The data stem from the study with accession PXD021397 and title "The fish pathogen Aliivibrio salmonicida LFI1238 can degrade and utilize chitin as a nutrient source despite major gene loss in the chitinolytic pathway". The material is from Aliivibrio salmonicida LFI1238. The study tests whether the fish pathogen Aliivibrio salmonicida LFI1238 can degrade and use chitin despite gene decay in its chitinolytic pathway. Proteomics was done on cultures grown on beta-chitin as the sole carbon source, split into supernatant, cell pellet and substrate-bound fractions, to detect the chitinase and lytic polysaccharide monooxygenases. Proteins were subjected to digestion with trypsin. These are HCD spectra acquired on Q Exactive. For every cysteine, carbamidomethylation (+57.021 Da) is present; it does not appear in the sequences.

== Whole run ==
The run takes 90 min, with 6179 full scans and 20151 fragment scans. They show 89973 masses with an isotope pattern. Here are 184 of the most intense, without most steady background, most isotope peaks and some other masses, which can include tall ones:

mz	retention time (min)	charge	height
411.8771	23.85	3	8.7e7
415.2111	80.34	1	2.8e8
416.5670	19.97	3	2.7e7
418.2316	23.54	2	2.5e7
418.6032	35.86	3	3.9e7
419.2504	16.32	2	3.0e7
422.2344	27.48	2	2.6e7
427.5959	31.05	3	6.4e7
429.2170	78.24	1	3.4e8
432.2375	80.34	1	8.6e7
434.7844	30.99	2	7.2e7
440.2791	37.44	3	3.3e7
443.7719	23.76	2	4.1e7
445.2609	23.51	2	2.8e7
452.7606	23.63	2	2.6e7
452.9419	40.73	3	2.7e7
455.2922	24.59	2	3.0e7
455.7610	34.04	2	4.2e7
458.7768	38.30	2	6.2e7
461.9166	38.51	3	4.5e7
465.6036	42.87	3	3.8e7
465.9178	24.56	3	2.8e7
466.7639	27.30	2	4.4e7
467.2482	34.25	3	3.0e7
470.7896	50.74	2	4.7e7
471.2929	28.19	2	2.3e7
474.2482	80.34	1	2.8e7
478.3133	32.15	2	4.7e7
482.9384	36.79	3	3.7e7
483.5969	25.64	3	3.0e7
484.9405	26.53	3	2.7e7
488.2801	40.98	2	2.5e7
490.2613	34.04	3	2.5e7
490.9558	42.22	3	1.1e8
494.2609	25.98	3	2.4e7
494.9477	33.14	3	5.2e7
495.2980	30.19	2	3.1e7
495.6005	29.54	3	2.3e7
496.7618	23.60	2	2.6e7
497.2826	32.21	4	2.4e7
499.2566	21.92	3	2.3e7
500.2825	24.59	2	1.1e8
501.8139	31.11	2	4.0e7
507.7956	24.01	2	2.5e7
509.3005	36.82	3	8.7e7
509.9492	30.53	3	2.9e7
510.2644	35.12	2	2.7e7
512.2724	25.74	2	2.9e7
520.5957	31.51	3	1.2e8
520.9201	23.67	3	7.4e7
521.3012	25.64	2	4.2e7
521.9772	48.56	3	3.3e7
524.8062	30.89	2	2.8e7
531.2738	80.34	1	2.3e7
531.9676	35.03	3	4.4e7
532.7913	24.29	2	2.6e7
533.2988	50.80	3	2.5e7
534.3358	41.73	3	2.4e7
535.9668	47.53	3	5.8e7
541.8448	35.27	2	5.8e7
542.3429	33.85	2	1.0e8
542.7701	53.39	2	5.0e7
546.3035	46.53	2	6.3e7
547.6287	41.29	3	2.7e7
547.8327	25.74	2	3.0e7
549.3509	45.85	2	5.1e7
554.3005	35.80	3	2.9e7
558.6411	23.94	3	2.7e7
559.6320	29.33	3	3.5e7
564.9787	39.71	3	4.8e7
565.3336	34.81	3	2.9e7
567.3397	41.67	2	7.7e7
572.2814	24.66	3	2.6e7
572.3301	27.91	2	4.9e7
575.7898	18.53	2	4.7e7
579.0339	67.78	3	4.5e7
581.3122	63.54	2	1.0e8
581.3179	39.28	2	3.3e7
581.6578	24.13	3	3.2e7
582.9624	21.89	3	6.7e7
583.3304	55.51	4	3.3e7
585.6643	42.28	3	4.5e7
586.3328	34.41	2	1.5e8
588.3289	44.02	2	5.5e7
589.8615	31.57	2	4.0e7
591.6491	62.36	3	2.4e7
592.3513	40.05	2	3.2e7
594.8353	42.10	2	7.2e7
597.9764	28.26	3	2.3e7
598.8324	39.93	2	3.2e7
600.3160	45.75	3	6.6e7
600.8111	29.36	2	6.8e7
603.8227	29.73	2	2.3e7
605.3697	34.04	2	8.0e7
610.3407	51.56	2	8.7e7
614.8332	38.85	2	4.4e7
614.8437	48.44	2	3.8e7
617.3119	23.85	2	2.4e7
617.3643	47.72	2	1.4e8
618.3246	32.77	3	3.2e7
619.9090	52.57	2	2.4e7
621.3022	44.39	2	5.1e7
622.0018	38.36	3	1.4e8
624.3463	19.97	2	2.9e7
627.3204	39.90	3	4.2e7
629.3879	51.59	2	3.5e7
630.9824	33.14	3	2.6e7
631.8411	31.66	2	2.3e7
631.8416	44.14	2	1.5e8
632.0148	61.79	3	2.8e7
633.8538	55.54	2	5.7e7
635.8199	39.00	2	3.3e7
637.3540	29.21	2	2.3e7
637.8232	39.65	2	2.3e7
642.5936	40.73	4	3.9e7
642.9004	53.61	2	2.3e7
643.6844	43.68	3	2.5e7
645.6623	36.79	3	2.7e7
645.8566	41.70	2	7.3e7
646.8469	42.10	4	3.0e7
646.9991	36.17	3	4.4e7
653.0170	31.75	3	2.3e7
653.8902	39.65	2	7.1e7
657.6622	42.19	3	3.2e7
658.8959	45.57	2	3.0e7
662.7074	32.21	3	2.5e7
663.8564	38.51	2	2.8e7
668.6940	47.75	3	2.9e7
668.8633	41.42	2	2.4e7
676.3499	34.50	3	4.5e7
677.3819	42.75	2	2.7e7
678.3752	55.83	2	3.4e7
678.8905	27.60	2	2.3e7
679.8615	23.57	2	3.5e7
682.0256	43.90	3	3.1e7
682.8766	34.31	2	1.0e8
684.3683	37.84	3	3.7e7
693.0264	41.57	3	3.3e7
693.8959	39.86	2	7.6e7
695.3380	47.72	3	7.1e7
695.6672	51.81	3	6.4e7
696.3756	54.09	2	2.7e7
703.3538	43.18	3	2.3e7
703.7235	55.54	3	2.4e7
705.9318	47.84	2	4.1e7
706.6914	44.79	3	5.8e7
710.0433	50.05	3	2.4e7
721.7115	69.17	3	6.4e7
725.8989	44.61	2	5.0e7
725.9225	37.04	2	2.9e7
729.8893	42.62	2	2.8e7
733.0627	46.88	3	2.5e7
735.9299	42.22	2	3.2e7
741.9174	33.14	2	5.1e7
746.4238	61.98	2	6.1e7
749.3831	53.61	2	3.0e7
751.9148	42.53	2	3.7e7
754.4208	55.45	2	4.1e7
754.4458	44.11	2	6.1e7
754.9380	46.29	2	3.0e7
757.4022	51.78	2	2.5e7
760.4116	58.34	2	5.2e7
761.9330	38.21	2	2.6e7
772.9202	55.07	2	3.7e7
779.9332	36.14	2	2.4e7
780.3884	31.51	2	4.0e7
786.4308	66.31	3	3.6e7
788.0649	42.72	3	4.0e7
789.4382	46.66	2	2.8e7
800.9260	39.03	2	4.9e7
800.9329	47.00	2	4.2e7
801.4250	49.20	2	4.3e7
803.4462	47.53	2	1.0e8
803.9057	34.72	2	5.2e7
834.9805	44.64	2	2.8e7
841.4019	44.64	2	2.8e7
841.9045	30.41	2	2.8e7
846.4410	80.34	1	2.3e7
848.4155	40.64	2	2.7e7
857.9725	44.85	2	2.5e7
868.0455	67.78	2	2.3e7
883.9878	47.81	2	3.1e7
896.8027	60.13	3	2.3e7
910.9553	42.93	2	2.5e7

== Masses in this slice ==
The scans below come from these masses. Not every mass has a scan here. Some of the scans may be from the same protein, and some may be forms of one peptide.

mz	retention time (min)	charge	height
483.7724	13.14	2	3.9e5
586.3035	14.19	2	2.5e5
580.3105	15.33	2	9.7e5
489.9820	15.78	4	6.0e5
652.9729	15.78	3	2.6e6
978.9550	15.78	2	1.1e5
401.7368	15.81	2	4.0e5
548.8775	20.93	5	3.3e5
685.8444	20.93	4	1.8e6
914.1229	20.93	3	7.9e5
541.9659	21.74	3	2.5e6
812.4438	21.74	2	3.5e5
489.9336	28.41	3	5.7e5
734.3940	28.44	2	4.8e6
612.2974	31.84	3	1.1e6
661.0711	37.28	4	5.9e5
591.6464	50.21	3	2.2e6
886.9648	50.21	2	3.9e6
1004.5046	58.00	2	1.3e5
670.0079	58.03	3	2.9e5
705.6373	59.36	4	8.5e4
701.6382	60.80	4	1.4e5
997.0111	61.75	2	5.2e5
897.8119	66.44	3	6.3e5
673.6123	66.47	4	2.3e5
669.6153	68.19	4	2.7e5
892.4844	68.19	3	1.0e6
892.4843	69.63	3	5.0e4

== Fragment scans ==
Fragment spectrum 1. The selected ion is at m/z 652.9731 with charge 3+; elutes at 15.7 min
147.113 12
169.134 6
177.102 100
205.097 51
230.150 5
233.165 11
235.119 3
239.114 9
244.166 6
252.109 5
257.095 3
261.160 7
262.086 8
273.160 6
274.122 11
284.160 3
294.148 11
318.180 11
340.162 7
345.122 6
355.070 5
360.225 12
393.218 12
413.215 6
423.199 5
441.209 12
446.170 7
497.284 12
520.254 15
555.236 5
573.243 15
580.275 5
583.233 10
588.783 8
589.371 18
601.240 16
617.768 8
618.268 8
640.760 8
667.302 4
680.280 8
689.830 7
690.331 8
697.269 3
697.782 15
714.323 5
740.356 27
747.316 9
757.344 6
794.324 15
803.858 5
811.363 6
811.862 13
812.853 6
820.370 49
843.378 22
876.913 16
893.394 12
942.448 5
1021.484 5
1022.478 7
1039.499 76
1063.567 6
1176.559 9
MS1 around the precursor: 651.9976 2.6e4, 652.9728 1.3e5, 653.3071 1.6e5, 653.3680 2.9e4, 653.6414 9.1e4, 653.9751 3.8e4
Peptide call: GFICTTTHPVGCEHNVK
Estimated confidence: very strong
Peak identities:
- 147.113: y1
- 177.102: a2
- 205.097: b2
- 233.165: int(FI-CO)
- 235.119: int(HP)
- 239.114: int(TH)
- 252.109: int(HN)
- 261.160: int(FI)
- 262.086: int(CT)
- 274.122: int(IC)
- 318.180: b3
- 340.162: int(TTH)
- 360.225: y3
- 441.209: int(TTTH)
- 446.170: int(VGCE)
- 497.284: y4
- 520.254: y9++
- 580.275: y10-NH3++
- 588.783: y10++
- 680.280: int(PVGCEH)
- 689.830: y12++
- 690.331: y12++ 13C
- 740.356: y13++
- 811.363: y14-H2O++
- 811.862: y14-NH3++
- 820.370: y14++
- 843.378: y7
- 876.913: y15++
- 942.448: y8
- 1021.484: y9-H2O
- 1022.478: y9-NH3
- 1039.499: y9
- 1176.559: y10

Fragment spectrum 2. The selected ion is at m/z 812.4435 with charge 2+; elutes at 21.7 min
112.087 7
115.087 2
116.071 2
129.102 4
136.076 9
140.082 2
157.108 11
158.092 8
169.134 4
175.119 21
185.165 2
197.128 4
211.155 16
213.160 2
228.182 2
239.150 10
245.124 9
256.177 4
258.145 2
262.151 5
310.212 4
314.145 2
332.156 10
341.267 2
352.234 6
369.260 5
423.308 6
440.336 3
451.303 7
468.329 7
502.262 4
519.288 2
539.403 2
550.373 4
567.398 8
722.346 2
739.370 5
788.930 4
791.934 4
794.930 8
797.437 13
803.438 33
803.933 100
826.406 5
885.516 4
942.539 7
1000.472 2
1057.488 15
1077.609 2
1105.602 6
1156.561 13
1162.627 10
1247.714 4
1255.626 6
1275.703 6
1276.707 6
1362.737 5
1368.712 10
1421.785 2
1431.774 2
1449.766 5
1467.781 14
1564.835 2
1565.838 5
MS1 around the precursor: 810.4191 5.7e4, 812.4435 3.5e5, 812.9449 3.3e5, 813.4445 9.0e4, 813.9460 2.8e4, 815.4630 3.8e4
Peptide call: RVLVVGSSSGYGLSSR
Estimated confidence: very strong
Peak identities:
- 112.087: Imm-R-NH3
- 136.076: Imm-Y
- 157.108: y1-H2O
- 158.092: y1-NH3
- 175.119: y1
- 185.165: int(VL-CO)
- 213.160: int(VL)
- 228.182: a2
- 239.150: b2-NH3
- 245.124: y2-NH3
- 256.177: b2
- 258.145: int(GLS)
- 262.151: y2
- 332.156: y3-NH3
- 341.267: a3
- 352.234: b3-NH3
- 369.260: b3
- 440.336: a4
- 451.303: b4-NH3
- 468.329: b4
- 502.262: y5-NH3
- 519.288: y5
- 539.403: a5
- 550.373: b5-NH3
- 567.398: b5
- 722.346: y7-NH3
- 739.370: y7
- 803.438: parent-H2O++
- 803.933: parent-NH3++
- 826.406: y8
- 885.516: b9
- 942.539: b10
- 1000.472: y10
- 1057.488: y11
- 1077.609: a11
- 1105.602: b11
- 1156.561: y12
- 1162.627: b12
- 1247.714: a13
- 1255.626: y13
- 1275.703: b13
- 1276.707: b13 13C
- 1362.737: b14
- 1368.712: y14
- 1449.766: b15
- 1467.781: y15

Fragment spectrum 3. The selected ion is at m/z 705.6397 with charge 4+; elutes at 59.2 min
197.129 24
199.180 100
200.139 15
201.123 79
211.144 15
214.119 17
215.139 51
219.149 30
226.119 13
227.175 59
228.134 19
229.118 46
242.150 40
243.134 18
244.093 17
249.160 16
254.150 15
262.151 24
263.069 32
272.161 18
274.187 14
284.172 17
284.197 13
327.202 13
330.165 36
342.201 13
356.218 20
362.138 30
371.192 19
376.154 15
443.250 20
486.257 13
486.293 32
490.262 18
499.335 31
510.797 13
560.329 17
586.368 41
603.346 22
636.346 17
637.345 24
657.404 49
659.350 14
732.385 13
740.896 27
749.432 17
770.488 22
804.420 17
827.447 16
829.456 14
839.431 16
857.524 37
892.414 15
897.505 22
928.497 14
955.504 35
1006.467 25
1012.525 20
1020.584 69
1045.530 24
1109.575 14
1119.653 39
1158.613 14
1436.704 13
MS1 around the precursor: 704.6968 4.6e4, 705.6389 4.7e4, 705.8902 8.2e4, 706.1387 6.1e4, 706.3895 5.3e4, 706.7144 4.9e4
Peptide call: TIDLIKEDLGQIDM[+15.9949]VVYSLASPVRK
Estimated confidence: very strong
Peak identities:
- 197.129: b2-H2O
- 215.139: b2
- 254.150: int(SLA-H2O)
- 272.161: int(SLA)
- 330.165: b3
- 342.201: int(IDL)
- 362.138: int(DM[+15.9949]V)
- 376.154: int(IDM[+15.9949])
- 443.250: b4
- 486.257: int(IKED)
- 499.335: y4
- 510.797: y9++
- 560.329: y10++
- 586.368: y5
- 657.404: y6
- 732.385: y13-NH3++
- 740.896: y13++
- 770.488: y7
- 857.524: y8
- 928.497: b8
- 1020.584: y9
- 1119.653: y10
Probably mixed in: LIVNLQDYLDTGLFLDHK, 3+, precursor 706.38. Ions: b2 227.175, y2 284.172, y5 659.350, y7 829.456, y9 1045.530, y10 1158.613, y12 1436.704

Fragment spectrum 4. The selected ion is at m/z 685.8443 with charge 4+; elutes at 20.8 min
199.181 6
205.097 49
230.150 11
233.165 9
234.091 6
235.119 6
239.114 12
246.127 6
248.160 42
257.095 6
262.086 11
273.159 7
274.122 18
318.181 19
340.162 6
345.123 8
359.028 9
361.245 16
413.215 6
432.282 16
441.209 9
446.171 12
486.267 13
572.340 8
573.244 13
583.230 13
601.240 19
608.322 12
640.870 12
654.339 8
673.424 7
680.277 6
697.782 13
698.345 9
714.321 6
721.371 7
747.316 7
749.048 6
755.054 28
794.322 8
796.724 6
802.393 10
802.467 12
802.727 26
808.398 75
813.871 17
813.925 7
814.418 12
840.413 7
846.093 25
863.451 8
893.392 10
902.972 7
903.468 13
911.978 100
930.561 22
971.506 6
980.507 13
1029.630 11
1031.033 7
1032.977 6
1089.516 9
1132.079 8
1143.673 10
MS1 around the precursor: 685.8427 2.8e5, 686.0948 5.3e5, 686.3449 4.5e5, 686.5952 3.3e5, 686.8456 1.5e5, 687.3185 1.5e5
Against scan 1, the neutral mass is about 783.45 Da heavier. Recurring here: scan 1's b2 and b3. Moved by the same mass, divided by the ion's charge: scan 1's y1 to 930.561 (y8 here), y3 to 1143.673 (y10 here), y9++ to 911.978 (y16++ here), y10++ to 980.507 (y17++ here), y13++ to 1132.079 (y20++ here).
Peptide call: GFICTTTHPVGCEHNVKEQIALTK
Estimated confidence: very strong
Peak identities:
- 205.097: b2
- 230.150: y2-H2O
- 234.091: int(CT-CO)
- 235.119: int(HP)
- 239.114: int(TH)
- 246.127: int(IC-CO)
- 248.160: y2
- 262.086: int(CT)
- 274.122: int(IC)
- 318.181: b3
- 340.162: int(TTH)
- 361.245: y3
- 432.282: y4
- 441.209: int(TTTH)
- 446.171: int(VGCE)
- 572.340: y10++
- 608.322: y16+++
- 640.870: y11++
- 673.424: y6
- 680.277: int(PVGCEH)
- 721.371: y19+++
- 755.054: y20+++
- 802.467: y7
- 808.398: y21+++
- 813.925: y14++
- 846.093: y22+++
- 863.451: y15++
- 902.972: y16-H2O++
- 903.468: y16-NH3++
- 911.978: y16++
- 930.561: y8
- 971.506: y17-H2O++
- 980.507: y17++
- 1029.630: y9
- 1031.033: y18++
- 1132.079: y20++
- 1143.673: y10

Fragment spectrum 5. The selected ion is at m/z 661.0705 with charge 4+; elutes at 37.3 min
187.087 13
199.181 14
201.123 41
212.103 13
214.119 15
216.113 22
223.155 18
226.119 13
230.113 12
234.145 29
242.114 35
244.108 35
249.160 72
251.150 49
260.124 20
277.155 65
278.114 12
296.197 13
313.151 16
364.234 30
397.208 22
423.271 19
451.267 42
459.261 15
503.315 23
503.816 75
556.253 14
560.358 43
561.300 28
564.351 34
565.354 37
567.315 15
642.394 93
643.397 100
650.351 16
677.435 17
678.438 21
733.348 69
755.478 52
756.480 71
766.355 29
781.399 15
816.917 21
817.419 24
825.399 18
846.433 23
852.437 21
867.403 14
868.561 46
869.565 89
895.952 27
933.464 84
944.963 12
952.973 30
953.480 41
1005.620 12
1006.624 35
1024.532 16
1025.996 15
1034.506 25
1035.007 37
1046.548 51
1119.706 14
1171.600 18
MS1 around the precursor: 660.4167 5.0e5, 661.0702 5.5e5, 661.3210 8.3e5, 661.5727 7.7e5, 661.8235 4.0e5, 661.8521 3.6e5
Peptide call: TGTAGWYNSAAFDKFAKEEGLYSK
Estimated confidence: very strong
Peak identities:
- 212.103: int(GTA-H2O)
- 230.113: int(GTA)
- 234.145: y2
- 242.114: b3-H2O
- 260.124: b3
- 313.151: b4-H2O
- 397.208: y3
- 556.253: b6-H2O
- 567.315: y5
- 650.351: y11++
- 781.399: y13++
- 816.917: y14++
- 817.419: y14++ 13C
- 825.399: y7
- 852.437: y15++
- 895.952: y16++
- 952.973: y17++
- 953.480: y17++ 13C
- 1024.532: y9
- 1025.996: y18-NH3++
- 1034.506: y18++
- 1035.007: y18++ 13C
- 1171.600: y10
Probably mixed in: TVLHLIPSGILR, 2+, precursor 659.91. Ions: b2 201.123, b4 451.267, b5 564.351, y6 642.394, b6 677.435, y7 755.478, y8 868.561, y9 1005.620

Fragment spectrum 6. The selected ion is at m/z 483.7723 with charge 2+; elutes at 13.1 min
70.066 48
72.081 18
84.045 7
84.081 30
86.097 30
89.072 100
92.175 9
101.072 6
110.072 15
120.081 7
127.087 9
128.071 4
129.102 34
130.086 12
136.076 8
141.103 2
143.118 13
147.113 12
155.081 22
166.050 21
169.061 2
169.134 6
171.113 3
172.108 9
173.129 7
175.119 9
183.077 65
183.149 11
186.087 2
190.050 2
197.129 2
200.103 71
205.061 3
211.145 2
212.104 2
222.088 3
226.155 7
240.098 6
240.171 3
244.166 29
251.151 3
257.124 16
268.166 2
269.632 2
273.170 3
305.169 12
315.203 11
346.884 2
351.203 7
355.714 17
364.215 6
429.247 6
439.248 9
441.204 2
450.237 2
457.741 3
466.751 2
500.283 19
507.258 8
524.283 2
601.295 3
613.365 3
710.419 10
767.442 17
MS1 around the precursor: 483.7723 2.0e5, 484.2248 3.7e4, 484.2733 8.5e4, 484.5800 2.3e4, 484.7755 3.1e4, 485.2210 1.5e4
Peptide call: AQGPIANAPK
Estimated confidence: very strong
Peak identities:
- 70.066: Imm-P
- 84.045: Imm-Q-NH3
- 84.081: Imm-K-NH3
- 86.097: Imm-L/I
- 101.072: Imm-Q
- 127.087: int(GP-CO)
- 129.102: y1-H2O
- 130.086: y1-NH3
- 147.113: y1
- 155.081: int(GP)
- 172.108: a2
- 183.077: b2-NH3
- 183.149: int(PI-CO)
- 186.087: int(QG)
- 200.103: b2
- 211.145: int(PI)
- 226.155: y2-H2O
- 240.098: b3-NH3
- 244.166: y2
- 257.124: b3
- 268.166: int(GPI)
- 315.203: y3
- 355.714: y7++
- 429.247: y4
- 450.237: b5-NH3
- 500.283: y5
- 613.365: y6
- 710.419: y7
- 767.442: y8

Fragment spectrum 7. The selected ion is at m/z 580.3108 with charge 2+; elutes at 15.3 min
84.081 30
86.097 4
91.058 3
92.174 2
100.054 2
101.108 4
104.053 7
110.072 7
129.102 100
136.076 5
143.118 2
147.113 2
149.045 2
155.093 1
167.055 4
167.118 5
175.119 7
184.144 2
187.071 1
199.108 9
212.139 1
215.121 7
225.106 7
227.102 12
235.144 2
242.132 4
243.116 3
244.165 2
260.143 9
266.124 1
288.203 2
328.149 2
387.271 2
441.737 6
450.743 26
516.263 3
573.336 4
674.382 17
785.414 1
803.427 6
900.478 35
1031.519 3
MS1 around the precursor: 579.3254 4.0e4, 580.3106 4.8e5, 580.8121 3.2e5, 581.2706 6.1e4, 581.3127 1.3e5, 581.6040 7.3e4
Peptide call: KMPETGEVIR
Estimated confidence: very strong
Peak identities:
- 84.081: Imm-K-NH3
- 86.097: Imm-L/I
- 101.108: a1
- 104.053: Imm-M
- 175.119: y1
- 187.071: int(GE)
- 199.108: int(PE-CO)
- 227.102: int(PE)
- 242.132: b2-H2O
- 243.116: b2-NH3
- 260.143: b2
- 288.203: y2
- 328.149: int(PET)
- 387.271: y3
- 441.737: y8-H2O++
- 450.743: y8++
- 516.263: y9++
- 573.336: y5
- 674.382: y6
- 785.414: y7-H2O
- 803.427: y7
- 900.478: y8
- 1031.519: y9

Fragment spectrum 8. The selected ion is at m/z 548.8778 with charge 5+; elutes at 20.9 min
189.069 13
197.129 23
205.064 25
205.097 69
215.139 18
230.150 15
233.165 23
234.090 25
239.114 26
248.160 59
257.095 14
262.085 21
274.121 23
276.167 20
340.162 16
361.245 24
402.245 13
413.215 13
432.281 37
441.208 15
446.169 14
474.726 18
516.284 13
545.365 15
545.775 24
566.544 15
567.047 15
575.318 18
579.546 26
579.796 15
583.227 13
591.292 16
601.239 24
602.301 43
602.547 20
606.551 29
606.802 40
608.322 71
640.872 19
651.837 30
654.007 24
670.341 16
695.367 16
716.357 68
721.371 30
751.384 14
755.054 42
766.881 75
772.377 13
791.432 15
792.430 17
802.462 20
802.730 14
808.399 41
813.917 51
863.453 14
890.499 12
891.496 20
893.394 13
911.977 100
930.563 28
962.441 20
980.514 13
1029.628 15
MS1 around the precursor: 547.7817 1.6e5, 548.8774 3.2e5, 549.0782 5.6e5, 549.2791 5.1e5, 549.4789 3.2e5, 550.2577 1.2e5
Same neutral mass as scan 4, at another charge and at about the same time. Shared peaks include that scan's y14++, y15++, y16++, y16+++, y17++, y19+++, y20+++ and y21+++.
Peptide call: GFICTTTHPVGCEHNVKEQIALTK
Estimated confidence: very strong
Peak identities:
- 197.129: int(PV)
- 205.097: b2
- 215.139: int(LT)
- 230.150: y2-H2O
- 234.090: int(CT-CO)
- 239.114: int(TH)
- 248.160: y2
- 262.085: int(CT)
- 274.121: int(IC)
- 340.162: int(TTH)
- 361.245: y3
- 432.281: y4
- 441.208: int(TTTH)
- 446.169: int(VGCE)
- 545.365: y5
- 608.322: y16+++
- 640.872: y11++
- 654.007: y17+++
- 721.371: y19+++
- 755.054: y20+++
- 802.462: y7
- 808.399: y21+++
- 813.917: y14++
- 863.453: y15++
- 911.977: y16++
- 930.563: y8
- 980.514: y17++
- 1029.628: y9

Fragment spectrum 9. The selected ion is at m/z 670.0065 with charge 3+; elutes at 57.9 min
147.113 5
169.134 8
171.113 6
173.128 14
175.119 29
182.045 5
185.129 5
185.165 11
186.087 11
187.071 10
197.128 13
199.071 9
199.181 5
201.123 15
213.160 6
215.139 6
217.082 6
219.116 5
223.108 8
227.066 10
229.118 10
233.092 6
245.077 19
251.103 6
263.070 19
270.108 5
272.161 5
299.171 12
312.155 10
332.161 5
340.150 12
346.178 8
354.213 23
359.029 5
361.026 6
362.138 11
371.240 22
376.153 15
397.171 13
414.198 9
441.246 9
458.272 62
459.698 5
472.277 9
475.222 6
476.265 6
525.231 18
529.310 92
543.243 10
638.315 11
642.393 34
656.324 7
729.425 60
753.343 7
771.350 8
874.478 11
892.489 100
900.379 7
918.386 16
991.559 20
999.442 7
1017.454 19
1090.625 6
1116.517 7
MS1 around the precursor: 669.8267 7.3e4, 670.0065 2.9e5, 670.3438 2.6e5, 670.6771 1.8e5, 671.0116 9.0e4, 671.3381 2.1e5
Peptide call: EDLGQIDM[+15.9949]VVYSLASPVR
Estimated confidence: very strong
Peak identities:
- 169.134: int(PV-CO)
- 171.113: int(LG)
- 173.128: int(SL-CO)
- 175.119: y1
- 185.129: int(LA)
- 186.087: int(GQ)
- 197.128: int(PV)
- 201.123: int(SL)
- 217.082: a2
- 223.108: int(YS-CO)
- 227.066: b2-H2O
- 229.118: int(DL)
- 233.092: int(YS-H2O)
- 245.077: b2
- 251.103: int(YS)
- 263.070: int(DM[+15.9949])
- 272.161: int(SLA)
- 299.171: int(LGQ)
- 340.150: b3-H2O
- 346.178: int(M[+15.9949]VV)
- 354.213: y3-NH3
- 362.138: int(DM[+15.9949]V)
- 371.240: y3
- 376.153: int(IDM[+15.9949])
- 397.171: b4-H2O
- 414.198: int(DLGQ)
- 441.246: y4-NH3
- 458.272: y4
- 475.222: int(IDM[+15.9949]V)
- 525.231: b5-H2O
- 529.310: y5
- 543.243: b5
- 638.315: b6-H2O
- 642.393: y6
- 656.324: b6
- 729.425: y7
- 753.343: b7-H2O
- 771.350: b7
- 874.478: y8-H2O
- 892.489: y8
- 900.379: b8-H2O
- 918.386: b8
- 991.559: y9
- 999.442: b9-H2O
- 1017.454: b9
- 1090.625: y10
- 1116.517: b10

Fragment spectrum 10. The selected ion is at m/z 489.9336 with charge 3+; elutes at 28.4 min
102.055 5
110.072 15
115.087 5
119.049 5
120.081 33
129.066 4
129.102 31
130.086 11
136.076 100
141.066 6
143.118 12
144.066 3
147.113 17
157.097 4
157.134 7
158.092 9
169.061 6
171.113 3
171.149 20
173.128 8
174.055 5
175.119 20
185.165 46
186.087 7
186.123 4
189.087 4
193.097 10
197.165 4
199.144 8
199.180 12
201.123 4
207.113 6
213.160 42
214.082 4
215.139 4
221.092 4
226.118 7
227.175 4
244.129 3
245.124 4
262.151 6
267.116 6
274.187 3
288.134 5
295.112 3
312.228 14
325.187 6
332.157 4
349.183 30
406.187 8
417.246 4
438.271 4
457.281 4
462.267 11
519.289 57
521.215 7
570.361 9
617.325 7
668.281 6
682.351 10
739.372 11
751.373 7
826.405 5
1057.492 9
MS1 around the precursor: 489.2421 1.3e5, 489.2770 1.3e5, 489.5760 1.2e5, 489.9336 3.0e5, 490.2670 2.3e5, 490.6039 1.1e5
Relative to scan 2, this peptide measures about 156.09 Da lighter. Shared peaks include that scan's y1, y2, y5, y7, y8 and y11. Shifted by that mass: scan 2's b3 to 213.160 (b2 here), b4 to 312.228 (b3 here).
Peptide call: VLVVGSSSGYGLSSR
Estimated confidence: very strong
Peak identities:
- 129.102: int(VG-CO)
- 136.076: Imm-Y
- 143.118: int(GL-CO)
- 157.097: int(VG)
- 158.092: y1-NH3
- 171.113: int(GL)
- 171.149: int(VV-CO)
- 173.128: int(LS-CO)
- 175.119: y1
- 185.165: a2
- 193.097: int(GY-CO)
- 199.144: int(VV)
- 201.123: int(LS)
- 213.160: b2
- 221.092: int(GY)
- 226.118: int(VGS-H2O)
- 244.129: int(VGS)
- 245.124: y2-NH3
- 262.151: y2
- 312.228: b3
- 332.157: y3-NH3
- 349.183: y3
- 462.267: y4
- 519.289: y5
- 682.351: y6
- 739.372: y7
- 826.405: y8
- 1057.492: y11

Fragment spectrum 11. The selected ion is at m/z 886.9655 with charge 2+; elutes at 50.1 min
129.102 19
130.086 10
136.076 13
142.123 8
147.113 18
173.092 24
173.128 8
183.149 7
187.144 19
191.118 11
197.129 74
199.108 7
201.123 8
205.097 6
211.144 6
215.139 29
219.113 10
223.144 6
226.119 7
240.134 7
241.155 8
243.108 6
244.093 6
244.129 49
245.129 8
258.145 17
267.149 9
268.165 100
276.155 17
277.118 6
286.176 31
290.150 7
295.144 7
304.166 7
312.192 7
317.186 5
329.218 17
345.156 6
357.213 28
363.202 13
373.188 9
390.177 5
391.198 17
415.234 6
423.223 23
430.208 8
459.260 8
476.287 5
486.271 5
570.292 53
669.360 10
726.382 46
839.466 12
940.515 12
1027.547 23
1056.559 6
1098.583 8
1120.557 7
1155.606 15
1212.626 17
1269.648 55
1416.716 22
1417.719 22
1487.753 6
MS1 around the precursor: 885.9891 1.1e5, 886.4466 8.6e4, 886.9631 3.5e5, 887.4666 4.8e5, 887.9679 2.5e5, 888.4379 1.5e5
Peptide call: ITAAFGGGASTIGVFFEK
Estimated confidence: very strong
Peak identities:
- 129.102: y1-H2O
- 130.086: y1-NH3
- 147.113: y1
- 173.092: int(TA)
- 187.144: a2
- 191.118: int(AF-CO)
- 197.129: b2-H2O
- 205.097: int(FG)
- 215.139: b2
- 219.113: int(AF)
- 226.119: int(TAA-H2O)
- 243.108: int(GGGA)
- 244.129: int(TAA)
- 258.145: y2-H2O
- 267.149: int(FF-CO)
- 268.165: b3-H2O
- 276.155: y2
- 277.118: int(FE)
- 286.176: b3
- 290.150: int(AAF)
- 295.144: int(FF)
- 304.166: int(GVF)
- 329.218: a4
- 357.213: b4
- 391.198: int(TAAF)
- 423.223: y3
- 486.271: b5-H2O
- 570.292: y4
- 669.360: y5
- 726.382: y6
- 839.466: y7
- 940.515: y8
- 1027.547: y9
- 1098.583: y10
- 1155.606: y11
- 1212.626: y12
- 1269.648: y13
- 1416.716: y14
- 1417.719: y14 13C
- 1487.753: y15

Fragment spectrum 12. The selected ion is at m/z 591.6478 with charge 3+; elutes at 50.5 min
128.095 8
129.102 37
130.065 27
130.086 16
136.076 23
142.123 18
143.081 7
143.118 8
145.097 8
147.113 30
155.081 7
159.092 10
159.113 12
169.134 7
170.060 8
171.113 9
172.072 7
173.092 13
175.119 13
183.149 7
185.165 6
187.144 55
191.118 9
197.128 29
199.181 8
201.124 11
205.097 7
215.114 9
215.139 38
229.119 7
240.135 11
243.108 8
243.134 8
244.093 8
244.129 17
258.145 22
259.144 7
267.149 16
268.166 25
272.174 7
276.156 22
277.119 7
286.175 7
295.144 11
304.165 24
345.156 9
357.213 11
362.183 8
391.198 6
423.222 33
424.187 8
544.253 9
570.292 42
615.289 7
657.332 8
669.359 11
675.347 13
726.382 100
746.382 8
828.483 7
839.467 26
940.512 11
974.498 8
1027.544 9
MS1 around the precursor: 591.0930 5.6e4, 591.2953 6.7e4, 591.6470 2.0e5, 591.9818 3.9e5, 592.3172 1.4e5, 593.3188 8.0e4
Same neutral mass as scan 11, in a different charge state and at about the same time. Shared peaks include that scan's y2, y3, y4, y5, y6, y7, y8 and y9.
Peptide call: ITAAFGGGASTIGVFFEK
Estimated confidence: very strong
Peak identities:
- 129.102: y1-H2O
- 130.086: y1-NH3
- 143.081: int(AA)
- 143.118: int(IG-CO)
- 145.097: int(TA-CO)
- 147.113: y1
- 155.081: int(TA-H2O)
- 171.113: int(IG)
- 172.072: int(GGG)
- 173.092: int(TA)
- 187.144: a2
- 197.128: b2-H2O
- 205.097: int(FG)
- 215.139: b2
- 243.108: int(GGGA)
- 244.129: int(TAA)
- 258.145: y2-H2O
- 267.149: int(FF-CO)
- 268.166: b3-H2O
- 276.156: y2
- 277.119: int(FE)
- 286.175: b3
- 295.144: int(FF)
- 304.165: int(GVF)
- 357.213: b4
- 391.198: int(TAAF)
- 423.222: y3
- 424.187: int(FFE)
- 570.292: y4
- 657.332: b8-H2O
- 669.359: y5
- 675.347: b8
- 726.382: y6
- 746.382: b9
- 839.467: y7
- 940.512: y8
- 1027.544: y9

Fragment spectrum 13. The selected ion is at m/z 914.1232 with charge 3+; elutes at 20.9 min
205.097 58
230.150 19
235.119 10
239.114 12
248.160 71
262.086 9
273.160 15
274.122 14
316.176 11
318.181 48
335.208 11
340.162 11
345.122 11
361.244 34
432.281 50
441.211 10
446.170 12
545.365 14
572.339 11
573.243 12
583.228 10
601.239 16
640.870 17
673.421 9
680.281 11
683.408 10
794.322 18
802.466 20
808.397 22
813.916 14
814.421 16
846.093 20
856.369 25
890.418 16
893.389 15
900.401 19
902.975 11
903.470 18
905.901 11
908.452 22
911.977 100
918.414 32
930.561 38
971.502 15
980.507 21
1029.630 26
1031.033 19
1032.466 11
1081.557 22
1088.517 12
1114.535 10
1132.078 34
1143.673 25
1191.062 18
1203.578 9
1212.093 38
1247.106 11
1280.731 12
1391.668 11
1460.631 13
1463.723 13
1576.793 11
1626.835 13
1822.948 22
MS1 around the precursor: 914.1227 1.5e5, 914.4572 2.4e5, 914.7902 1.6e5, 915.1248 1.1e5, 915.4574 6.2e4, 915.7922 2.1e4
The same neutral mass as scan 4, in a different charge state and at about the same time. The peaks in common include scan 4's y11++, y14++, y16++, y17++, y18++, y20++, y21+++ and y22+++.
Peptide call: GFICTTTHPVGCEHNVKEQIALTK
Estimated confidence: very strong
Peak identities:
- 205.097: b2
- 230.150: y2-H2O
- 235.119: int(HP)
- 239.114: int(TH)
- 248.160: y2
- 262.086: int(CT)
- 274.122: int(IC)
- 318.181: b3
- 340.162: int(TTH)
- 361.244: y3
- 432.281: y4
- 441.211: int(TTTH)
- 446.170: int(VGCE)
- 545.365: y5
- 572.339: y10++
- 640.870: y11++
- 673.421: y6
- 680.281: int(PVGCEH)
- 802.466: y7
- 808.397: y21+++
- 813.916: y14++
- 814.421: y14++ 13C
- 846.093: y22+++
- 856.369: b15++
- 890.418: a8
- 900.401: b8-H2O
- 902.975: y16-H2O++
- 903.470: y16-NH3++
- 905.901: b16++
- 908.452: parent-NH3+++
- 911.977: y16++
- 918.414: b8
- 930.561: y8
- 971.502: y17-H2O++
- 980.507: y17++
- 1029.630: y9
- 1031.033: y18++
- 1081.557: y19++
- 1114.535: b10
- 1132.078: y20++
- 1143.673: y10
- 1203.578: y21-NH3++
- 1212.093: y21++
- 1247.106: b22++
- 1280.731: y11
- 1460.631: b13
- 1626.835: y14
- 1822.948: y16

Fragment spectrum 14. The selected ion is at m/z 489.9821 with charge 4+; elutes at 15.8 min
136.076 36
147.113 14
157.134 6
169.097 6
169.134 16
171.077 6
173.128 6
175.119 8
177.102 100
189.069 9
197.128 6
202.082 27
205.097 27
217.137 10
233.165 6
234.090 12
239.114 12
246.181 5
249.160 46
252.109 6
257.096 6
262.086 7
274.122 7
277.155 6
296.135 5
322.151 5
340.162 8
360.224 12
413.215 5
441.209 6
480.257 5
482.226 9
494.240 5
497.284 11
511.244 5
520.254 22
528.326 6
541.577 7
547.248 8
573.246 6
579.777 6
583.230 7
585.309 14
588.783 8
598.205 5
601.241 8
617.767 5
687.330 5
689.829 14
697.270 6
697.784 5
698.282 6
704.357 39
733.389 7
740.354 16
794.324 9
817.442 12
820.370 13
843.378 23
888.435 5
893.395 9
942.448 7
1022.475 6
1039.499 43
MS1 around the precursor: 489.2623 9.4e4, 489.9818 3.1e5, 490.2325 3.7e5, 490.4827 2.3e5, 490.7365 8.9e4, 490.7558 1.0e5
Same neutral mass as scan 1, at another charge and at about the same time. The peaks in common include that scan's y7, y8, y9, y9++, y10++, y12++, y13++ and y14++.
Peptide call: GFICTTTHPVGCEHNVK
Estimated confidence: very strong
Peak identities:
- 147.113: y1
- 169.134: int(PV-CO)
- 177.102: a2
- 197.128: int(PV)
- 205.097: b2
- 234.090: int(CT-CO)
- 239.114: int(TH)
- 246.181: y2
- 252.109: int(HN)
- 262.086: int(CT)
- 274.122: int(IC)
- 322.151: int(TTH-H2O)
- 340.162: int(TTH)
- 360.224: y3
- 441.209: int(TTTH)
- 480.257: y4-NH3
- 497.284: y4
- 511.244: y9-H2O++
- 520.254: y9++
- 547.248: y14+++
- 579.777: y10-H2O++
- 588.783: y10++
- 689.829: y12++
- 740.354: y13++
- 820.370: y14++
- 843.378: y7
- 942.448: y8
- 1022.475: y9-NH3
- 1039.499: y9

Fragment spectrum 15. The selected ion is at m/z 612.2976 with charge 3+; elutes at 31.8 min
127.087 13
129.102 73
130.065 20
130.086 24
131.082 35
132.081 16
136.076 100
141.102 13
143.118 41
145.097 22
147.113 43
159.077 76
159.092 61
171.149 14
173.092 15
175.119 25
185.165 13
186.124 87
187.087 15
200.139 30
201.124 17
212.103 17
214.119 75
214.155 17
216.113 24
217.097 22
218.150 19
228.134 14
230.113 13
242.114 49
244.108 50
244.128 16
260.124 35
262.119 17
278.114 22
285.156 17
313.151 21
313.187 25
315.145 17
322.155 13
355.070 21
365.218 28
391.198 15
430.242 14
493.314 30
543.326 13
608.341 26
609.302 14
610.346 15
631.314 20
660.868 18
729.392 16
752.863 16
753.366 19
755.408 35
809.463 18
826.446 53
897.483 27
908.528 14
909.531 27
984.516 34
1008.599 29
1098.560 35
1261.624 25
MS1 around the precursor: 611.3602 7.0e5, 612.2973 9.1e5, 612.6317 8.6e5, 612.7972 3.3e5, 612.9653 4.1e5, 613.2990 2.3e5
Relative to scan 5, the neutral mass is about 806.38 Da lighter. The peaks in common include scan 5's b3. Moved by the same mass, divided by the ion's charge: scan 5's y9 to 218.150 (y2 here), y10 to 365.218 (y3 here), y18++ to 631.314 (y11++ here).
Peptide call: TGTAGWYNSAAFDKFAK
Estimated confidence: very strong
Peak identities:
- 129.102: y1-H2O
- 130.086: y1-NH3
- 131.082: a2
- 136.076: Imm-Y
- 145.097: int(TA-CO)
- 147.113: y1
- 159.077: b2
- 159.092: Imm-W
- 173.092: int(TA)
- 200.139: y2-H2O
- 201.124: y2-NH3
- 212.103: int(GTA-H2O)
- 216.113: int(GW-CO)
- 218.150: y2
- 230.113: int(GTA)
- 242.114: b3-H2O
- 244.108: int(GW)
- 244.128: int(DK)
- 260.124: b3
- 278.114: int(YN)
- 313.151: b4-H2O
- 315.145: int(AGW)
- 365.218: y3
- 391.198: int(FDK)
- 493.314: y4
- 608.341: y5
- 631.314: y11++
- 752.863: y13++
- 753.366: y13++ 13C
- 755.408: y6
- 826.446: y7
- 897.483: y8
- 984.516: y9
- 1098.560: y10
- 1261.624: y11

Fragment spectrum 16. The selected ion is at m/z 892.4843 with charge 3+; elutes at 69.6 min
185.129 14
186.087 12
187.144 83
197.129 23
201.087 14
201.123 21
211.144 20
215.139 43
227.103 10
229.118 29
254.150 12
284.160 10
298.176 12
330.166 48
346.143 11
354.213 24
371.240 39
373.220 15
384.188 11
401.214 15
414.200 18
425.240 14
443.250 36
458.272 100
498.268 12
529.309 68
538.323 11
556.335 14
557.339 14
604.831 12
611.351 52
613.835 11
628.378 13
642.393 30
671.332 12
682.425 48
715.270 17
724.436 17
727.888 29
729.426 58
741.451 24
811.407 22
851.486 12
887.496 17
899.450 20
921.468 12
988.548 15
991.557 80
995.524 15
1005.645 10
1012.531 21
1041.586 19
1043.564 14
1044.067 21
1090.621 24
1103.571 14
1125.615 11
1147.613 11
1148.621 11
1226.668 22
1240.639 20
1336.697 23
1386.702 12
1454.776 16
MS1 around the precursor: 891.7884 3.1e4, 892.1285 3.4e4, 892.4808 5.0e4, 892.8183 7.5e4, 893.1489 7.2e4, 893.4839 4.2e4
Compared with scan 3, the neutral mass is about 144.10 Da lighter. Recurring here: scan 3's b2, b3 and b4.
Peptide call: TIDLIKEDLGQIDMVVYSLASPVR
Estimated confidence: very strong
Peak identities:
- 185.129: int(LA)
- 186.087: int(GQ)
- 187.144: a2
- 197.129: b2-H2O
- 201.123: int(SL)
- 215.139: b2
- 229.118: int(ID)
- 284.160: int(SPV)
- 330.166: b3
- 346.143: int(DMV)
- 354.213: y3-NH3
- 371.240: y3
- 414.200: int(DLGQ)
- 425.240: b4-H2O
- 443.250: b4
- 458.272: y4
- 529.309: y5
- 538.323: b5-H2O
- 556.335: b5
- 604.831: b11-H2O++
- 613.835: b11++
- 642.393: y6
- 727.888: b13++
- 729.426: y7
- 991.557: y9
- 1041.586: b9
- 1090.621: y10
- 1226.668: b11
- 1336.697: y12
- 1454.776: b13

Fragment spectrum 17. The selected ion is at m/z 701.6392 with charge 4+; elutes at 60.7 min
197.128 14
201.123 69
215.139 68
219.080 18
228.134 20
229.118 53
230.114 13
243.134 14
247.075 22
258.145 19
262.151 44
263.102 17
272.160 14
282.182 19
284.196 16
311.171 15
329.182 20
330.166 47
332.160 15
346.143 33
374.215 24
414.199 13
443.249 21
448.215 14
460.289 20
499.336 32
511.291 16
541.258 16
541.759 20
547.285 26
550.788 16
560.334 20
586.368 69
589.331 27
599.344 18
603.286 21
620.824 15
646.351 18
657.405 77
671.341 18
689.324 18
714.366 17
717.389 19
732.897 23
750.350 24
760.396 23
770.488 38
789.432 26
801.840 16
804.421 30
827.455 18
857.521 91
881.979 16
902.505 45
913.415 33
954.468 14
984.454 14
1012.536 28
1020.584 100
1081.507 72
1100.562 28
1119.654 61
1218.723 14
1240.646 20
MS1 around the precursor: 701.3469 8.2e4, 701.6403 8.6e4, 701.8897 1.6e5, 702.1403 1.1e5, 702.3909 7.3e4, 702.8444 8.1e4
Compared with scan 3, this peptide measures about 16.00 Da lighter. Shared peaks include that scan's y4, y5, y6, y7, y8, y9, y10 and y10++. Shifted by that mass, divided by the ion's charge: scan 3's y13++ to 732.897.
Peptide call: TIDLIKEDLGQIDMVVYSLASPVRK
Estimated confidence: very strong
Peak identities:
- 197.128: b2-H2O
- 201.123: int(SL)
- 215.139: b2
- 219.080: int(DM-CO)
- 229.118: int(ID)
- 247.075: int(DM)
- 258.145: int(KE)
- 272.160: int(SLA)
- 330.166: b3
- 346.143: int(DMV)
- 414.199: int(DLGQ)
- 443.249: b4
- 499.336: y4
- 560.334: y10++
- 586.368: y5
- 657.405: y6
- 732.897: y13++
- 770.488: y7
- 857.521: y8
- 881.979: y16++
- 1020.584: y9
- 1119.654: y10
- 1218.723: y11
Probably mixed in: AIVAEVNEAASGALSAVVADSR, 3+, precursor 700.71. Ions: y2 262.151, b3 284.196, y4 448.215, y5 547.285, y6 646.351, y7 717.389, y8 804.421

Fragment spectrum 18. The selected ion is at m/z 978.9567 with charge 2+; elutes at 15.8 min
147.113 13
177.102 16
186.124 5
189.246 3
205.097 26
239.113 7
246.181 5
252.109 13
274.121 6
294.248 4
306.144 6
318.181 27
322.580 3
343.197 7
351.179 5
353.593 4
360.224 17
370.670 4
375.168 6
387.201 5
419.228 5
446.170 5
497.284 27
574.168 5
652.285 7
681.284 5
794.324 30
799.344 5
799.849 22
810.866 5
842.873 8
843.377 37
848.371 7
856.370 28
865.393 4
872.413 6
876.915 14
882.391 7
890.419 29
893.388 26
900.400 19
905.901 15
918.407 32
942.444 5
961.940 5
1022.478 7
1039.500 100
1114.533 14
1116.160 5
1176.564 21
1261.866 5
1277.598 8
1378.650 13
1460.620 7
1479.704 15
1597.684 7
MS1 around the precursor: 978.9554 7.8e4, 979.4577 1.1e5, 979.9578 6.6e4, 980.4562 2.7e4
The same neutral mass as scan 14, in a different charge state and at about the same time. Recurring here: that scan's b2, y1, y2, y3, y4, y7, y8 and y9.
Peptide call: GFICTTTHPVGCEHNVK
Estimated confidence: very strong
Peak identities:
- 147.113: y1
- 177.102: a2
- 205.097: b2
- 239.113: int(TH)
- 246.181: y2
- 252.109: int(HN)
- 274.121: int(IC)
- 318.181: b3
- 343.197: y3-NH3
- 351.179: int(HNV)
- 360.224: y3
- 375.168: int(ICT)
- 446.170: int(VGCE)
- 497.284: y4
- 799.344: b14++
- 843.377: y7
- 856.370: b15++
- 876.915: y15++
- 890.419: a8
- 900.400: b8-H2O
- 905.901: b16++
- 918.407: b8
- 942.444: y8
- 1022.478: y9-NH3
- 1039.500: y9
- 1114.533: b10
- 1176.564: y10
- 1277.598: y11
- 1378.650: y12
- 1460.620: b13
- 1479.704: y13
- 1597.684: b14

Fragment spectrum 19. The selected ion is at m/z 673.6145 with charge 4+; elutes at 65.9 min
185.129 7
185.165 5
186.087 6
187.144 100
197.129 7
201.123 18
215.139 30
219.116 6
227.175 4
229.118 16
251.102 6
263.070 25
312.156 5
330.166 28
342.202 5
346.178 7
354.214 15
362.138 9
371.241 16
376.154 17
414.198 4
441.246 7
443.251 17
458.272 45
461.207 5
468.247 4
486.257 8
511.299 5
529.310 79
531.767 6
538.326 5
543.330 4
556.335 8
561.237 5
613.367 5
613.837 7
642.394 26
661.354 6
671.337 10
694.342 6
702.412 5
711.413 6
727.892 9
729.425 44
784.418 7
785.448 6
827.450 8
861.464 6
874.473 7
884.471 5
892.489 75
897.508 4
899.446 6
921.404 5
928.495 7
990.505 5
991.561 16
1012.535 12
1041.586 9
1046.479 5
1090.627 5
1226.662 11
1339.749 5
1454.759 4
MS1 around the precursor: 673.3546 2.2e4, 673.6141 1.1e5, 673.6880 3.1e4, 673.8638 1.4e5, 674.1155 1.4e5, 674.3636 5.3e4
Against scan 16, the neutral mass is about 16.00 Da heavier. Shared peaks include scan 16's b13++, y3, y4, y5, y6, y7, y9 and y10.
Peptide call: TIDLIKEDLGQIDM[+15.9949]VVYSLASPVR
Estimated confidence: very strong
Peak identities:
- 185.129: int(LA)
- 186.087: int(GQ)
- 187.144: a2
- 197.129: b2-H2O
- 201.123: int(SL)
- 215.139: b2
- 227.175: int(LI)
- 229.118: int(ID)
- 251.102: int(YS)
- 263.070: int(DM[+15.9949])
- 312.156: b3-H2O
- 330.166: b3
- 342.202: int(IDL)
- 346.178: int(M[+15.9949]VV)
- 354.214: y3-NH3
- 362.138: int(DM[+15.9949]V)
- 371.241: y3
- 376.154: int(IDM[+15.9949])
- 414.198: int(DLGQ)
- 441.246: y4-NH3
- 443.251: b4
- 458.272: y4
- 461.207: int(DM[+15.9949]VV)
- 486.257: int(IKED)
- 511.299: y5-H2O
- 529.310: y5
- 538.326: b5-H2O
- 556.335: b5
- 613.837: b11++
- 642.394: y6
- 711.413: y7-H2O
- 727.892: b13++
- 729.425: y7
- 874.473: y8-H2O
- 892.489: y8
- 928.495: b8
- 991.561: y9
- 1041.586: b9
- 1090.627: y10
- 1226.662: b11
- 1339.749: b12

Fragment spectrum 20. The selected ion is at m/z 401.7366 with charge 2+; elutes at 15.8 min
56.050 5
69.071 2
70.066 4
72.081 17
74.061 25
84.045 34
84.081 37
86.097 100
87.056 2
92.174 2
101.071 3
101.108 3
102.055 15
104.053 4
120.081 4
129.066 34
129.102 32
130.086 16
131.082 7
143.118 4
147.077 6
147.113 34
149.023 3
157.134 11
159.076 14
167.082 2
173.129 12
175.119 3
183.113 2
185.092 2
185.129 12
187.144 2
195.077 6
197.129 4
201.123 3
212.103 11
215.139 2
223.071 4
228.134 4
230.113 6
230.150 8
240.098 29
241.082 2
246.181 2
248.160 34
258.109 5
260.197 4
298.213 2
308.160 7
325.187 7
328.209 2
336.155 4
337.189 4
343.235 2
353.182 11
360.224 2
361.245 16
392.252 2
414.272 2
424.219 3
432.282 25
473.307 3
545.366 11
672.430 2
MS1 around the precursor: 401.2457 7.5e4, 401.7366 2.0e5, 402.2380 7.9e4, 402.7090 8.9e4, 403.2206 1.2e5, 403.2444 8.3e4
Compared with scan 13, this peptide measures about 1937.89 Da lighter. Recurring here: scan 13's y2, y3, y4 and y5.
Peptide call: EQIALTK
Estimated confidence: very strong
Peak identities:
- 74.061: Imm-T
- 84.045: Imm-E-H2O
- 84.081: Imm-K-NH3
- 86.097: Imm-L/I
- 101.071: Imm-Q
- 101.108: Imm-K
- 102.055: a1
- 129.102: y1-H2O
- 130.086: y1-NH3
- 147.113: y1
- 157.134: int(IA-CO)
- 185.129: int(IA)
- 187.144: int(LT-CO)
- 197.129: int(LT-H2O)
- 215.139: int(LT)
- 230.113: a2
- 230.150: y2-H2O
- 240.098: b2-H2O
- 241.082: b2-NH3
- 248.160: y2
- 258.109: b2
- 298.213: int(IAL)
- 328.209: y6-H2O++
- 343.235: y3-H2O
- 353.182: b3-H2O
- 361.245: y3
- 414.272: y4-H2O
- 424.219: b4-H2O
- 432.282: y4
- 545.366: y5

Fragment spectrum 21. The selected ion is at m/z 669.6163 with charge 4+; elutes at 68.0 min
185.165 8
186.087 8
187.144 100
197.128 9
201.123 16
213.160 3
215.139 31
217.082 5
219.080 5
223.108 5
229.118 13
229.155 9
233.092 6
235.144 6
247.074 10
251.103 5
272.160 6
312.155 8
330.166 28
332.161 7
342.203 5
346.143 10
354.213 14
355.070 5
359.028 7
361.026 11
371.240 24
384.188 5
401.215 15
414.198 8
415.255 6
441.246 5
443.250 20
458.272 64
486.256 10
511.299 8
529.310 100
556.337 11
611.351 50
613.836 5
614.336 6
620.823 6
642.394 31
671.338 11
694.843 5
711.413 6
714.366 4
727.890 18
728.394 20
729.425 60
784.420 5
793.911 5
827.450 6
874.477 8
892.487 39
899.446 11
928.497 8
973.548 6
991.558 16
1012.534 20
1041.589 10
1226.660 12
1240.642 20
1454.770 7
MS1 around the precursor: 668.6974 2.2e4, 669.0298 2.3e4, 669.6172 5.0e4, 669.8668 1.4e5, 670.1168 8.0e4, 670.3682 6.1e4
The same neutral mass as scan 16, in a different charge state, but 2 min earlier. Shared peaks include that scan's b13, b13++, y3, y4, y5, y6, y7 and y9.
Peptide call: TIDLIKEDLGQIDMVVYSLASPVR
Estimated confidence: very strong
Peak identities:
- 186.087: int(GQ)
- 187.144: a2
- 197.128: b2-H2O
- 201.123: int(SL)
- 215.139: b2
- 219.080: int(DM-CO)
- 223.108: int(YS-CO)
- 229.118: int(ID)
- 233.092: int(YS-H2O)
- 247.074: int(DM)
- 251.103: int(YS)
- 272.160: int(SLA)
- 312.155: b3-H2O
- 330.166: b3
- 342.203: int(IDL)
- 346.143: int(DMV)
- 354.213: y3-NH3
- 371.240: y3
- 414.198: int(DLGQ)
- 415.255: a4
- 441.246: y4-NH3
- 443.250: b4
- 458.272: y4
- 486.256: int(IKED)
- 511.299: y5-H2O
- 529.310: y5
- 556.337: b5
- 613.836: b11++
- 614.336: b11++ 13C
- 642.394: y6
- 711.413: y7-H2O
- 727.890: b13++
- 728.394: b13++ 13C
- 729.425: y7
- 874.477: y16++
- 892.487: y8
- 928.497: b8
- 973.548: y9-H2O
- 991.558: y9
- 1041.589: b9
- 1226.660: b11
- 1454.770: b13

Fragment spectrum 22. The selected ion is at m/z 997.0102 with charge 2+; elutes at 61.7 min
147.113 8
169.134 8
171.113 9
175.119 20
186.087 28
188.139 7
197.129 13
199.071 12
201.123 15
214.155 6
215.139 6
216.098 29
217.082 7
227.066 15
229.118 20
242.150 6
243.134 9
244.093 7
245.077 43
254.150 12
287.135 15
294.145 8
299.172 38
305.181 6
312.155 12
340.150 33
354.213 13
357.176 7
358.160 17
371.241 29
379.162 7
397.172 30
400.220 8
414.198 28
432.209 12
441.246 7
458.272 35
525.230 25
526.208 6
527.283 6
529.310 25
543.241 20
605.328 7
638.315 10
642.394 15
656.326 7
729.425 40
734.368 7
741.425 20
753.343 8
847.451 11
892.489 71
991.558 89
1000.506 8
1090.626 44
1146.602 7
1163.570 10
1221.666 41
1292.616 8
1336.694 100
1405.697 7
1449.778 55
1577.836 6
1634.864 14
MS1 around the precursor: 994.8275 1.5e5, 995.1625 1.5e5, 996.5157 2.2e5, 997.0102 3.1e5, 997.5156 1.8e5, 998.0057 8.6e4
Peptide call: EDLGQIDMVVYSLASPVR picked at isotope +1
Estimated confidence: very strong
Peak identities:
- 169.134: int(PV-CO)
- 171.113: int(LG)
- 175.119: y1
- 186.087: int(GQ)
- 197.129: int(PV)
- 201.123: int(SL)
- 214.155: int(QI-CO)
- 217.082: a2
- 227.066: b2-H2O
- 229.118: int(DL)
- 242.150: int(QI)
- 245.077: b2
- 299.172: int(LGQ)
- 340.150: b3-H2O
- 354.213: y3-NH3
- 357.176: int(QID)
- 358.160: b3
- 371.241: y3
- 397.172: b4-H2O
- 414.198: int(DLGQ)
- 441.246: y4-NH3
- 458.272: y4
- 525.230: b5-H2O
- 529.310: y5
- 543.241: b5
- 638.315: b6-H2O
- 642.394: y6
- 656.326: b6
- 729.425: y7
- 753.343: b7-H2O
- 892.489: y8
- 991.558: y9
- 1090.626: y10
- 1221.666: y11
- 1336.694: y12
- 1449.778: y13
- 1577.836: y14
- 1634.864: y15

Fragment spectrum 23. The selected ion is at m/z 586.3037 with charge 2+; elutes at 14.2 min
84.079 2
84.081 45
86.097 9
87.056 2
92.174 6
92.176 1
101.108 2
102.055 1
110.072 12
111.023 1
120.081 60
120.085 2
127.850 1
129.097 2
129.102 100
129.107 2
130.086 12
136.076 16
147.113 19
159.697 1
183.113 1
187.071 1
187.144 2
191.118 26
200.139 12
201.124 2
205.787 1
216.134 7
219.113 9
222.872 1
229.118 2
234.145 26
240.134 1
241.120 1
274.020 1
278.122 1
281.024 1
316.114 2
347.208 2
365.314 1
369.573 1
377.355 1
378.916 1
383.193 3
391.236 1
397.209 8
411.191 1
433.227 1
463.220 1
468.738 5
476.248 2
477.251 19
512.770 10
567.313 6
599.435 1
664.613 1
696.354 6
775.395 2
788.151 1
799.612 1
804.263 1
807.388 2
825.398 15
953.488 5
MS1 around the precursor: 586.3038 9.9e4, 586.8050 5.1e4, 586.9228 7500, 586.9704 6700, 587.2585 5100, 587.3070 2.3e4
Relative to scan 5, the neutral mass is about 1469.66 Da lighter. The peaks in common include that scan's y2, y3, y5 and y7.
Peptide call: FAKEEGLYSK
Estimated confidence: very strong
Peak identities:
- 84.081: Imm-K-NH3
- 86.097: Imm-L/I
- 101.108: Imm-K
- 102.055: Imm-E
- 120.081: Imm-F
- 129.102: y1-H2O
- 130.086: y1-NH3
- 136.076: Imm-Y
- 147.113: y1
- 187.071: int(EG)
- 191.118: a2
- 200.139: int(AK)
- 216.134: y2-H2O
- 219.113: b2
- 234.145: y2
- 316.114: int(EEG)
- 347.208: b3
- 397.209: y3
- 463.220: int(EGLY)
- 468.738: y8-NH3++
- 476.248: b4
- 477.251: y8++
- 512.770: y9++
- 567.313: y5
- 696.354: y6
- 775.395: b7
- 807.388: y7-H2O
- 825.398: y7
- 953.488: y8

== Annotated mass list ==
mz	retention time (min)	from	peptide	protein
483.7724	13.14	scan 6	AQGPIANAPK	fabV
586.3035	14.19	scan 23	FAKEEGLYSK	fabV
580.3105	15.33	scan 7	KMPETGEVIR	fabV
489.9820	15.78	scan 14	GFICTTTHPVGCEHNVK	fabV
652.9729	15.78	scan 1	GFICTTTHPVGCEHNVK	fabV
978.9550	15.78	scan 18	GFICTTTHPVGCEHNVK	fabV
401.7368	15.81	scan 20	EQIALTK	fabV
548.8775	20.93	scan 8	GFICTTTHPVGCEHNVKEQIALTK	fabV
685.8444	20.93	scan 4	GFICTTTHPVGCEHNVKEQIALTK	fabV
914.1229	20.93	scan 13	GFICTTTHPVGCEHNVKEQIALTK	fabV
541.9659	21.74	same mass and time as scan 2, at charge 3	RVLVVGSSSGYGLSSR	fabV
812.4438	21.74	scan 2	RVLVVGSSSGYGLSSR	fabV
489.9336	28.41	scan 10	VLVVGSSSGYGLSSR	fabV
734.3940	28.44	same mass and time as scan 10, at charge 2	VLVVGSSSGYGLSSR	fabV
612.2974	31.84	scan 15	TGTAGWYNSAAFDKFAK	fabV
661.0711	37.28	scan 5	TGTAGWYNSAAFDKFAKEEGLYSK	fabV
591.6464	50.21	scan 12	ITAAFGGGASTIGVFFEK	fabV
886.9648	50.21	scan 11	ITAAFGGGASTIGVFFEK	fabV
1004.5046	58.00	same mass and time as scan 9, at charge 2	EDLGQIDM[+15.9949]VVYSLASPVR	fabV
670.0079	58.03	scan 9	EDLGQIDM[+15.9949]VVYSLASPVR	fabV
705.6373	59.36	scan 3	TIDLIKEDLGQIDM[+15.9949]VVYSLASPVRK	fabV
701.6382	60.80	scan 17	TIDLIKEDLGQIDMVVYSLASPVRK	fabV
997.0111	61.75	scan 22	EDLGQIDMVVYSLASPVR picked at isotope +1	fabV
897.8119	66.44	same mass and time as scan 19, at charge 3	TIDLIKEDLGQIDM[+15.9949]VVYSLASPVR	fabV
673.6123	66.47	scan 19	TIDLIKEDLGQIDM[+15.9949]VVYSLASPVR	fabV
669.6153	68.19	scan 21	TIDLIKEDLGQIDMVVYSLASPVR	fabV
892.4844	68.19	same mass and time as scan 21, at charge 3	TIDLIKEDLGQIDMVVYSLASPVR	fabV
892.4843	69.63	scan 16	TIDLIKEDLGQIDMVVYSLASPVR	fabV

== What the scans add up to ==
- Scans 1, 2, 3, 4, 5, 6, 7, 8, 9, 10, 11, 12, 13, 14, 15, 16, 17, 18, 19, 20, 21, 22 and 23: 14 peptides of Enoyl-[acyl-carrier-protein] reductase [NADH] (fabV, B6EHQ2). These scans cover residues 9-76, 83-106 and 121-154 of its 400 residues.